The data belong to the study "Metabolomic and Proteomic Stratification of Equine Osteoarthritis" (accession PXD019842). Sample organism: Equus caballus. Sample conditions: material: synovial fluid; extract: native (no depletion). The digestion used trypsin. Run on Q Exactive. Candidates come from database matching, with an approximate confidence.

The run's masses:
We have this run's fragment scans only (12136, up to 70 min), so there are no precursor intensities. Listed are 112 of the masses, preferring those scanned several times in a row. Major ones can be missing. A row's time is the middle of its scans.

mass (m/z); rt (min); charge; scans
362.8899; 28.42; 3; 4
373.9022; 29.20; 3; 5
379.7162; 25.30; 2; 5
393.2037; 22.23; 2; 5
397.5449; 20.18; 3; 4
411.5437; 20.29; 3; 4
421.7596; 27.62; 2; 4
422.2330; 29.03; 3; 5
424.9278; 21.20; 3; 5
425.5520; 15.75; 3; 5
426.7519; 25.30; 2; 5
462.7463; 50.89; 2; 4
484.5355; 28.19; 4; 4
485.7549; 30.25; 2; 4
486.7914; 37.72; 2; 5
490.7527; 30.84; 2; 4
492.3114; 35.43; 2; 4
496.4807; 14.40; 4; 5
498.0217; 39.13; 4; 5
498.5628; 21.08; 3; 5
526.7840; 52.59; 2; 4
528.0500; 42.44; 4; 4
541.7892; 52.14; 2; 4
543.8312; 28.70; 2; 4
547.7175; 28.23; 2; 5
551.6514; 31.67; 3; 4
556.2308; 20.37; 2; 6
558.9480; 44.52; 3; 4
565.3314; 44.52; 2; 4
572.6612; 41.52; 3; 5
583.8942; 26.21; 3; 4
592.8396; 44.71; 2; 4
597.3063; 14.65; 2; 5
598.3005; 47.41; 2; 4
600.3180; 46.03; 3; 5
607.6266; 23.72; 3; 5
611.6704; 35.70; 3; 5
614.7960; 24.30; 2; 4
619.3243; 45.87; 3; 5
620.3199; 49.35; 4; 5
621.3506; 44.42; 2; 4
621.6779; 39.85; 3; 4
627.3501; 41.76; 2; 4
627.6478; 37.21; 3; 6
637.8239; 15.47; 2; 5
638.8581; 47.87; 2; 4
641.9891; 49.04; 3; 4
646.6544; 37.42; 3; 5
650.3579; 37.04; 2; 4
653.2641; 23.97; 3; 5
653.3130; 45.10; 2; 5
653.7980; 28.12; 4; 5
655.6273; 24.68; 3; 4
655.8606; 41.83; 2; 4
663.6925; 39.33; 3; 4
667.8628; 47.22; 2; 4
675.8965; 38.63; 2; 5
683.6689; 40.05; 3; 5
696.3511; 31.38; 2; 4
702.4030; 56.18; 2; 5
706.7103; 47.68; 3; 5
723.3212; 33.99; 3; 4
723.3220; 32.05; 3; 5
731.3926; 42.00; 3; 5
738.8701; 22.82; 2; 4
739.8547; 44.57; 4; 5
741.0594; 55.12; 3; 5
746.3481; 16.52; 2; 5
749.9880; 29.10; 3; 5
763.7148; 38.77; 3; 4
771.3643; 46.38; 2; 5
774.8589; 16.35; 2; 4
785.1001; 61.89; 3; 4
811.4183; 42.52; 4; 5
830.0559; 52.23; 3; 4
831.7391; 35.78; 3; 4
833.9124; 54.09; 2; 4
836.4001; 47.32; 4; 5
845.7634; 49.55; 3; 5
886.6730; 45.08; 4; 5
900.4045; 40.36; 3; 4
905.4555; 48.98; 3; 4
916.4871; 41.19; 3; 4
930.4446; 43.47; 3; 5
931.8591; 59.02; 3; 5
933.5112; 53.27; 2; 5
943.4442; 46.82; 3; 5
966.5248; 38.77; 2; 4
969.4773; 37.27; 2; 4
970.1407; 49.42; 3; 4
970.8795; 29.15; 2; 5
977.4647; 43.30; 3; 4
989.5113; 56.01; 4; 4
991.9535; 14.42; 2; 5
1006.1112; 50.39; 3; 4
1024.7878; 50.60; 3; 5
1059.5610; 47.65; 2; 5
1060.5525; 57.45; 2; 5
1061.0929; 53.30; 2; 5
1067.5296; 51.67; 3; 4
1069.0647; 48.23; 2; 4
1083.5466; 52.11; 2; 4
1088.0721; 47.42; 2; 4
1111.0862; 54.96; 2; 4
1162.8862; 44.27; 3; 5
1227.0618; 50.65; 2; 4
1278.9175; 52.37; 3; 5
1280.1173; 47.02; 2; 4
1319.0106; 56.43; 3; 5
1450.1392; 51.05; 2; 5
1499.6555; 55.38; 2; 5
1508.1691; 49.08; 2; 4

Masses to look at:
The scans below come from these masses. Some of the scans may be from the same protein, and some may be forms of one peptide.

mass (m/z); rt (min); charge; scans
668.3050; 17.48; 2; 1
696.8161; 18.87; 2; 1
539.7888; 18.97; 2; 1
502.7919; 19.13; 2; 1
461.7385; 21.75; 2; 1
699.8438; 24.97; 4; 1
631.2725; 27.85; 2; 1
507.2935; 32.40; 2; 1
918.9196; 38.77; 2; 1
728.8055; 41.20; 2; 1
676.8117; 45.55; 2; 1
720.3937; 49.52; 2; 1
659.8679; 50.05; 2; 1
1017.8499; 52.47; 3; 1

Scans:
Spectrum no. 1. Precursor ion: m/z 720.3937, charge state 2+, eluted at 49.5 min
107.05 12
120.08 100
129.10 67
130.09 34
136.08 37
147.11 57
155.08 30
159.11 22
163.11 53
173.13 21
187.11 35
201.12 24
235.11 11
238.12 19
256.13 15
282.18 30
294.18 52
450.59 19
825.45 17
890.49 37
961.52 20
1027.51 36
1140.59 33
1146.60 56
Interpretation: VSLLSDLLPADFK plus a sodium ion in place of a proton (+21.982 Da), site not determined, probability 90%
Source protein: Fibrinogen alpha chain (FGA, A0A3Q2HTG2)
Annotation:
- 120.08: immonium F
- 129.10: y1-18
- 130.09: y1-17
- 147.11: y1
- 159.11: a2
- 173.13: internal SL-28
- 187.11: b2
- 201.12: internal SL
- 282.18: b3-18
- 294.18: y2
- 825.45: y7
- 1027.51: y9
- 1140.59: y10
- 1146.60: b11

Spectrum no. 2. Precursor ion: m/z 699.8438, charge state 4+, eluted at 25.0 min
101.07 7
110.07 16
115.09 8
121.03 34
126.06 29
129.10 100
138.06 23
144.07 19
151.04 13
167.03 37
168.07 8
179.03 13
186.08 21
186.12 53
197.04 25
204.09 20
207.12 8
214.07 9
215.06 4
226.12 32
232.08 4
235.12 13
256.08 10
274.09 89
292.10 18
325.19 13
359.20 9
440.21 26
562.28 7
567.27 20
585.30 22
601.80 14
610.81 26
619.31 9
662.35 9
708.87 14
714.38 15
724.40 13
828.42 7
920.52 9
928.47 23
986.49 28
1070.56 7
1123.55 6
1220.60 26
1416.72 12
Interpretation: VGKPQVDPVPHGTGSVPESPR and O-linked sugar of composition HexNAc1Hex1NeuAc1 (+656.228 Da), position not fixed by the fragments, probability 90%
Source protein: Fibrinogen alpha chain (FGA, A0A3Q2HTG2)
Annotation:
- 101.07: immonium Q
- 110.07: immonium H
- 129.10: a2
- 138.06: ox HexNAc fragment
- 144.07: ox HexNAc fragment
- 168.07: ox HexNAc-2H2O
- 186.08: ox HexNAc-H2O
- 186.12: internal GK
- 204.09: ox HexNAc
- 207.12: internal PH-28
- 226.12: internal PQ
- 235.12: internal PH
- 274.09: ox NeuAc-H2O
- 292.10: ox NeuAc
- 325.19: internal PQV
- 359.20: y3
- 440.21: internal PQVD
- 562.28: y11(2+)
- 585.30: y5
- 601.80: y12-18(2+)
- 610.81: y12(2+)
- 619.31: y18(3+)
- 708.87: y14(2+)
- 724.40: b7
- 828.42: y8
- 920.52: b9
- 928.47: y18(2+)
- 986.49: y10
- 1070.56: Y0(2+)
- 1123.55: y11
- 1220.60: y12
- 1416.72: y14

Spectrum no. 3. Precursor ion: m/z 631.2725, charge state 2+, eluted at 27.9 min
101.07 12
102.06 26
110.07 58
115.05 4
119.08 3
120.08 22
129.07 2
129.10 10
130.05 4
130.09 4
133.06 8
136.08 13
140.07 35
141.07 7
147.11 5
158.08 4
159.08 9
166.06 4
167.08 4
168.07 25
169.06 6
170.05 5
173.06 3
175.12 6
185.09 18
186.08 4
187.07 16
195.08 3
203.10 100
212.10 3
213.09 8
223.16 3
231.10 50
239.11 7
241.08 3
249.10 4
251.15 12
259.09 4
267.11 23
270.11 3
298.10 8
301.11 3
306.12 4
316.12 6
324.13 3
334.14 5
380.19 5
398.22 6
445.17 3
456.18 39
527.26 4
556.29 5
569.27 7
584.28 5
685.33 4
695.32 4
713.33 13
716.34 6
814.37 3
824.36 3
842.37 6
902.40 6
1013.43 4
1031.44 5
Interpretation: TEEGEFLHEGGG, probability 99%
Source protein: Fibrinogen alpha chain (FGA, A0A3Q2HTG2)
Annotation:
- 102.06: immonium E
- 110.07: immonium H
- 115.05: y2-18
- 120.08: immonium F
- 133.06: y2
- 159.08: internal EG-28
- 169.06: internal EG-18
- 187.07: internal EG
- 203.10: a2
- 213.09: b2-18
- 223.16: internal LH-28
- 231.10: b2
- 239.11: internal HE-28
- 241.08: internal EE-18
- 249.10: internal HE-18
- 251.15: internal LH
- 259.09: internal EE
- 267.11: internal HE
- 298.10: internal EEG-18
- 301.11: y4-18
- 306.12: internal HEG-18
- 316.12: internal EEG
- 324.13: internal HEG
- 334.14: internal GEF
- 380.19: internal LHE
- 398.22: internal FLH
- 456.18: y5
- 527.26: internal EFLH
- 569.27: y6
- 716.34: y7
- 902.40: y9
- 1013.43: y10-18
- 1031.44: y10

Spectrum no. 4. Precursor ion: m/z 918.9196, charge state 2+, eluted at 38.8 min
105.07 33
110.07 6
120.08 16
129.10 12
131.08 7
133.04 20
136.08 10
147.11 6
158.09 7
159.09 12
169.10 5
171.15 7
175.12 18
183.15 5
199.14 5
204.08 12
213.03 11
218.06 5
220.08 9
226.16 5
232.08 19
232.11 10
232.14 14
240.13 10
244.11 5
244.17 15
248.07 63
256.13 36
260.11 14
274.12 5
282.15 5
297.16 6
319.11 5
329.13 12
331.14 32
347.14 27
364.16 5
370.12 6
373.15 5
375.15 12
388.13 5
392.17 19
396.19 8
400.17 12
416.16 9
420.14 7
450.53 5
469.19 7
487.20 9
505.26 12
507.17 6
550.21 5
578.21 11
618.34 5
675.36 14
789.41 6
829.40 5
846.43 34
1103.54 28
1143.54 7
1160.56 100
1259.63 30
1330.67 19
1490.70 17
Interpretation: SC(+57.02)VC(+57.02)AVGWAGNGLLC(+57.02)GR, probability 99%
Source protein: Cartilage oligomeric matrix protein (COMP, F6U3D3)
Annotation:
- 133.04: immonium C(cam)
- 158.09: y1-17
- 159.09: immonium W
- 175.12: y1
- 204.08: internal C(+57.02)A-28
- 218.06: internal C(+57.02)G
- 220.08: a2
- 232.08: internal C(+57.02)A
- 232.11: internal C(+57.02)V-28
- 232.14: y2
- 244.11: internal GW
- 248.07: b2
- 260.11: internal C(+57.02)V
- 274.12: internal LC(+57.02)
- 329.13: b3-18
- 331.14: internal VC(+57.02)A
- 347.14: b3
- 375.15: y3-17
- 392.17: y3
- 420.14: internal C(+57.02)VC(+57.02)
- 505.26: y4
- 507.17: b4
- 550.21: a5
- 578.21: b5
- 618.34: y5
- 675.36: y6
- 789.41: y7
- 829.40: y8-17
- 846.43: y8
- 1103.54: y10
- 1143.54: y11-17
- 1160.56: y11
- 1259.63: y12
- 1330.67: y13
- 1490.70: y14

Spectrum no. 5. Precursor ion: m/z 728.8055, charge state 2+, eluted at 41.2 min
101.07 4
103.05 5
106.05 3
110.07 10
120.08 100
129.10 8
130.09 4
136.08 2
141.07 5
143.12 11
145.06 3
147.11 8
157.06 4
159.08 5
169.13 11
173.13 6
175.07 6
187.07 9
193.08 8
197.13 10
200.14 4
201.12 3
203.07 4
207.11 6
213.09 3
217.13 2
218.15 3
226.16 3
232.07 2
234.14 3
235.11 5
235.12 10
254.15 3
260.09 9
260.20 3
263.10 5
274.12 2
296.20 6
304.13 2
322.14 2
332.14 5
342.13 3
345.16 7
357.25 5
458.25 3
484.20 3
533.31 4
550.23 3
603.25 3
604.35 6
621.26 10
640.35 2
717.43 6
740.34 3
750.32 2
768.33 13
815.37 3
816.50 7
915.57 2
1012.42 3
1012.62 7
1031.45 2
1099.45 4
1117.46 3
Interpretation: HPDEAAFFDSFSS, probability 99%
Source protein: Fibrinogen alpha chain (FGA, A0A3Q2HTG2)
Annotation:
- 106.05: y1
- 110.07: immonium H
- 120.08: immonium F
- 175.07: y2-18
- 193.08: y2
- 203.07: internal DS
- 207.11: internal SF-28
- 213.09: internal PD
- 235.11: internal SF
- 235.12: b2
- 263.10: internal FD
- 322.14: y3-18
- 332.14: b3-18
- 342.13: internal PDE
- 484.20: internal PDEAA
- 550.23: b5
- 603.25: b6-18
- 621.26: b6
- 740.34: a7
- 750.32: b7-18
- 768.33: b7
- 1012.42: b9-18
- 1099.45: b10-18
- 1117.46: b10

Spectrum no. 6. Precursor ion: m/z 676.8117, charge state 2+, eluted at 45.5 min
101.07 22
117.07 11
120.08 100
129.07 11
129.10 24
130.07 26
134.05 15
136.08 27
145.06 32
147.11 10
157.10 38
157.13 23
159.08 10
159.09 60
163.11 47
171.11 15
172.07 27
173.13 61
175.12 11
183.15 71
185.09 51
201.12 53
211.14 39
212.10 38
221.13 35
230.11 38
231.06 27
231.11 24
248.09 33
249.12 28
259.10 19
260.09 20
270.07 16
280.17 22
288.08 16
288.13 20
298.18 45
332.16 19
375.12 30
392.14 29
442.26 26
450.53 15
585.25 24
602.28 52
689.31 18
Interpretation: GATFTWSPLSGND, probability 99%
Source protein: Ig-like domain-containing protein (H9GZV1)
Annotation:
- 101.07: a2
- 120.08: immonium F
- 129.07: b2
- 134.05: y1
- 159.09: immonium W
- 212.10: b3-18
- 230.11: b3
- 231.06: y2-17
- 248.09: y2
- 259.10: internal SGN
- 280.17: internal SPL-18
- 288.08: y3-17
- 298.18: internal SPL
- 375.12: y4-17
- 392.14: y4
- 585.25: y6-17
- 602.28: y6
- 689.31: y7

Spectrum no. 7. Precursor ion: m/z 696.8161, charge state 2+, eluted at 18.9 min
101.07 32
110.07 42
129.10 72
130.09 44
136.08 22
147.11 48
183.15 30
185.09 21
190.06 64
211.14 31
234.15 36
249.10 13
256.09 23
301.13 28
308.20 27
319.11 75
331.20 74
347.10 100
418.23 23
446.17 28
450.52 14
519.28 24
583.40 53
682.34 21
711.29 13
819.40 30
Interpretation: (+57.02)-C(+57.02)EVQHYTSPSK, probability 70%; C(+57.02)E(+57.02)VQHYTSPSK, probability 5%
Source protein: Ig-like domain-containing protein (H9GZV1), if the peptide is right
Annotation (best match):
- 101.07: immonium Q
- 110.07: immonium H
- 129.10: y1-18
- 130.09: y1-17
- 136.08: immonium Y
- 147.11: y1
- 185.09: internal SP
- 190.06: a1
- 234.15: y2
- 301.13: internal HY
- 319.11: a2
- 331.20: y3
- 347.10: b2
- 418.23: y4
- 446.17: b3
- 519.28: y5
- 682.34: y6
- 711.29: b5
- 819.40: y7

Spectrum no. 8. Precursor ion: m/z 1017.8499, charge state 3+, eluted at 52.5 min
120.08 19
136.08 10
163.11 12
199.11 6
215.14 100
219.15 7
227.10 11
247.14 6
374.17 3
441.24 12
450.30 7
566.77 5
Interpretation: unknown

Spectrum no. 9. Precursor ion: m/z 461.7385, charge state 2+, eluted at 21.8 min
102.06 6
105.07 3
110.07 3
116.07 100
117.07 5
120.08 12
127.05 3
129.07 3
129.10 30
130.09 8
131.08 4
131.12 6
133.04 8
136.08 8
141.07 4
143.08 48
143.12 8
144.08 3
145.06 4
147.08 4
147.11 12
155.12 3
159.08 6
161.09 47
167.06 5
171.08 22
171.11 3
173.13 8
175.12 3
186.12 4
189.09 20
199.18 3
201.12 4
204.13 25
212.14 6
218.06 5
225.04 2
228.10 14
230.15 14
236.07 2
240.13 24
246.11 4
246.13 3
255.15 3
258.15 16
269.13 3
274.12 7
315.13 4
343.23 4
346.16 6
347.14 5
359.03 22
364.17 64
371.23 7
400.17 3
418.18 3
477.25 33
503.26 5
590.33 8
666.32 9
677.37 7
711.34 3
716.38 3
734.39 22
Interpretation: STGSIIC(+57.02)GK, probability 99%
Source protein: Complement factor H (CFH, F7E3H8)
Annotation:
- 117.07: internal GS-28
- 127.05: internal GS-18
- 129.10: y1-18
- 130.09: y1-17
- 131.08: internal TG-28
- 133.04: immonium C(cam)
- 141.07: internal TG-18
- 145.06: internal GS
- 147.11: y1
- 159.08: internal TG
- 161.09: a2
- 171.08: b2-18
- 173.13: internal SI-28
- 186.12: y2-18
- 189.09: b2
- 201.12: internal SI
- 204.13: y2
- 218.06: internal C(+57.02)G
- 228.10: b3-18
- 240.13: internal GSI-18
- 246.11: b3
- 246.13: internal IC(+57.02)-28
- 258.15: internal GSI
- 274.12: internal IC(+57.02)
- 315.13: b4-18
- 346.16: y3-18
- 347.14: y3-17
- 364.17: y3
- 371.23: internal GSII
- 477.25: y4
- 590.33: y5
- 677.37: y6
- 716.38: y7-18
- 734.39: y7

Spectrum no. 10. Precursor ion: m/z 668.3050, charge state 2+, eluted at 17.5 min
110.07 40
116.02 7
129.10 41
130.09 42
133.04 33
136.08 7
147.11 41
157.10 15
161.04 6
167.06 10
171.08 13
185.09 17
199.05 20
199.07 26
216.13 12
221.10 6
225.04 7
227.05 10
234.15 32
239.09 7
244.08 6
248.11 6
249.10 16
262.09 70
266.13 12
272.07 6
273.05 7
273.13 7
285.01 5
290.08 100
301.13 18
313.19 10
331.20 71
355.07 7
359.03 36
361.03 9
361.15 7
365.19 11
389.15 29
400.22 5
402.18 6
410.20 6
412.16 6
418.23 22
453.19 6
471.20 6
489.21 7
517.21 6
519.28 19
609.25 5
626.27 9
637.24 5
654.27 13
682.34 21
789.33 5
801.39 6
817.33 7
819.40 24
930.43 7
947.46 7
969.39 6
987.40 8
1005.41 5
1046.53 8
Interpretation: C(+57.02)EVQHYTSPSK, probability 99%
Source protein: Ig-like domain-containing protein (H9GZV1)
Annotation:
- 110.07: immonium H
- 129.10: y1-18
- 130.09: y1-17
- 133.04: a1
- 136.08: immonium Y
- 147.11: y1
- 157.10: internal SP-28
- 185.09: internal SP
- 216.13: y2-18
- 234.15: y2
- 262.09: a2
- 266.13: internal QH
- 272.07: b2-18
- 273.13: internal HY-28
- 290.08: b2
- 301.13: internal HY
- 313.19: y3-18
- 331.20: y3
- 361.15: a3
- 365.19: internal VQH
- 389.15: b3
- 400.22: y4-18
- 402.18: internal HYT
- 410.20: y7(2+)
- 418.23: y4
- 489.21: internal HYTS
- 517.21: b4
- 519.28: y5
- 626.27: a5
- 637.24: b5-17
- 654.27: b5
- 682.34: y6
- 789.33: a6
- 801.39: y7-18
- 817.33: b6
- 819.40: y7
- 930.43: y8-17
- 947.46: y8
- 987.40: b8-18
- 1005.41: b8
- 1046.53: y9

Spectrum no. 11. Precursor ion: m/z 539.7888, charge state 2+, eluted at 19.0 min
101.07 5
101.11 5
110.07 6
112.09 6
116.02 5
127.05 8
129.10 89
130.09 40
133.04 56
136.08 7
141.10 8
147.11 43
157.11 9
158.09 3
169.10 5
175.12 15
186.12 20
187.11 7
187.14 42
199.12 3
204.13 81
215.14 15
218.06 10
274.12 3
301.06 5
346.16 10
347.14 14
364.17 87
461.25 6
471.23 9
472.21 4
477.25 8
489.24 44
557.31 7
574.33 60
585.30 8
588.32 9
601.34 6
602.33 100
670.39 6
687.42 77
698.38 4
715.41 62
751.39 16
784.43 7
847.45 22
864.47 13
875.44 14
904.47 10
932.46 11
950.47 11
Compared with scan 9, the neutral mass is about 156.10 Da heavier. Recurring here: that scan's y1, y2, y3 and y4.
Interpretation: RSTGSIIC(+57.02)GK, probability 99%
Source protein: Complement factor H (CFH, F7E3H8)
Annotation:
- 101.11: immonium K
- 112.09: immonium R-17
- 129.10: y1-18
- 130.09: y1-17
- 133.04: immonium C(cam)
- 147.11: y1
- 186.12: y2-18
- 187.11: y2-17
- 204.13: y2
- 218.06: internal C(+57.02)G
- 274.12: internal IC(+57.02)
- 346.16: y3-18
- 347.14: y3-17
- 364.17: y3
- 461.25: a5
- 471.23: b5-18
- 472.21: b5-17
- 477.25: y4
- 489.24: b5
- 574.33: a6
- 585.30: b6-17
- 602.33: b6
- 687.42: a7
- 698.38: b7-17
- 715.41: b7
- 847.45: a8
- 875.44: b8
- 904.47: a9
- 932.46: b9

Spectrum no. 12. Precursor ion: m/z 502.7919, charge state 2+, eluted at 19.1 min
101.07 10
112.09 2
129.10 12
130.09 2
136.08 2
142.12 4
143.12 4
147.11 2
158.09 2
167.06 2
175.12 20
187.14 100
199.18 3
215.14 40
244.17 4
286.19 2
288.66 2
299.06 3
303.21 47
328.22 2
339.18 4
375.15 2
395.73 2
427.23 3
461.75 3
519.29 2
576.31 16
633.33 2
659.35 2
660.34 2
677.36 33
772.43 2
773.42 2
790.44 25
Interpretation: LTISADTRK, probability 95%
Source protein: Complement C5 (C5, A0A9L0RMF3)
Annotation:
- 112.09: immonium R-17
- 129.10: y1-18
- 130.09: y1-17
- 147.11: y1
- 187.14: a2
- 215.14: b2
- 286.19: y2-17
- 303.21: y2
- 328.22: b3
- 339.18: y6(2+)
- 375.15: internal SADT
- 395.73: y7(2+)
- 519.29: y4
- 659.35: y6-18
- 660.34: y6-17
- 677.36: y6
- 772.43: y7-18
- 773.42: y7-17
- 790.44: y7

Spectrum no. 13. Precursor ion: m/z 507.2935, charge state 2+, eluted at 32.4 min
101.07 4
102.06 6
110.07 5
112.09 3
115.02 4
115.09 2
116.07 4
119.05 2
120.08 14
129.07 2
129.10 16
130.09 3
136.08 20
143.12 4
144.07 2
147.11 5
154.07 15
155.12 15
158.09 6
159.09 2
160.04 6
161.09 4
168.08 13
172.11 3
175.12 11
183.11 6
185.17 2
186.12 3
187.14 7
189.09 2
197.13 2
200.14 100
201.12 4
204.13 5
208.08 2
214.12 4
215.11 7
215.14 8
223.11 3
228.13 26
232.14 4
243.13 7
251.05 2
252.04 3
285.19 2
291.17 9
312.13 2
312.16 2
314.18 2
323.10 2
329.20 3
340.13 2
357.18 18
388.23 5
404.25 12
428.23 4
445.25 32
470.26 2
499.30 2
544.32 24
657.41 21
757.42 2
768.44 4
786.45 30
Interpretation: (+57.02)-VAELLAQGR, probability 60%
Source protein: F-box/WD repeat-containing protein 5 (FBXW5, F6WVI4), if the peptide is right
Annotation:
- 101.07: immonium Q
- 102.06: immonium E
- 112.09: immonium R-17
- 129.10: a1
- 158.09: y1-17
- 175.12: y1
- 200.14: a2
- 215.11: y2-17
- 215.14: internal EL-28
- 228.13: b2
- 232.14: y2
- 243.13: internal EL
- 357.18: b3
- 470.26: b4
- 544.32: y5
- 657.41: y6
- 768.44: y7-18
- 786.45: y7

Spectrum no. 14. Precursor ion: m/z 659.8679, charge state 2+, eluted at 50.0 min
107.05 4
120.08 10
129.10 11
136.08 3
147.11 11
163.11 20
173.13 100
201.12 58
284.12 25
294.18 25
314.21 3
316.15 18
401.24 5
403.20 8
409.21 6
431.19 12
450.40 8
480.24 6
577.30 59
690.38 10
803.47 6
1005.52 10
Interpretation: SLLSDLLPADFK, probability 99%
Source protein: Fibrinogen alpha chain (FGA, A0A3Q2HTG2)
Annotation:
- 120.08: immonium F
- 129.10: y1-18
- 147.11: y1
- 173.13: a2
- 201.12: b2
- 284.12: internal PAD
- 294.18: y2
- 314.21: b3
- 316.15: internal LSD
- 401.24: b4
- 409.21: y3
- 431.19: internal PADF
- 480.24: y4
- 577.30: y5
- 690.38: y6
- 803.47: y7
- 1005.52: y9

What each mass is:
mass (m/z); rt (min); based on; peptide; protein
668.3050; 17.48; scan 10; C(+57.02)EVQHYTSPSK; Ig-like domain-containing protein (H9GZV1)
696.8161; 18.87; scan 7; (+57.02)-C(+57.02)EVQHYTSPSK (uncertain); Ig-like domain-containing protein (H9GZV1), if the peptide is right
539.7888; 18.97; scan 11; RSTGSIIC(+57.02)GK; CFH
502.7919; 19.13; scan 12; LTISADTRK; Complement C5 (A0A9L0RMF3)
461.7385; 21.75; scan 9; STGSIIC(+57.02)GK; CFH
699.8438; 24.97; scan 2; VGKPQVDPVPHGTGSVPESPR, carrying O-linked sugar of composition HexNAc1Hex1NeuAc1 (+656.228 Da) at an undetermined site; FGA
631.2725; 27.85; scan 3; TEEGEFLHEGGG; FGA
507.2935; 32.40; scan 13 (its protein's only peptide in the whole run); (+57.02)-VAELLAQGR (uncertain); FBXW5, if the peptide is right (rests on one peptide)
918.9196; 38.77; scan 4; SC(+57.02)VC(+57.02)AVGWAGNGLLC(+57.02)GR; COMP
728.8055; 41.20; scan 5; HPDEAAFFDSFSS; FGA
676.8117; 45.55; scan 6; GATFTWSPLSGND; Ig-like domain-containing protein (H9GZV1)
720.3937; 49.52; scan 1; VSLLSDLLPADFK with a sodium ion in place of a proton (+21.982 Da) (unlocalised); FGA
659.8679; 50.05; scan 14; SLLSDLLPADFK; FGA
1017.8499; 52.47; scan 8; unknown; -

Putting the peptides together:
- Scans 1, 2, 3, 5 and 14: 5 peptides of Fibrinogen alpha chain (FGA, A0A3Q2HTG2). These scans cover residues 19-30, 223-235, 264-284 and 622-634 of its 733 residues.
- Scans 6 and 10: 2 peptides of Ig-like domain-containing protein (H9GZV1). These scans cover residues 99-109 and 165-177 of its 362 residues. Scan 7 may belong here too.
- Scans 9 and 11: 2 peptides of Complement factor H (CFH, F7E3H8). These scans cover residues 554-563 of its 1192 residues.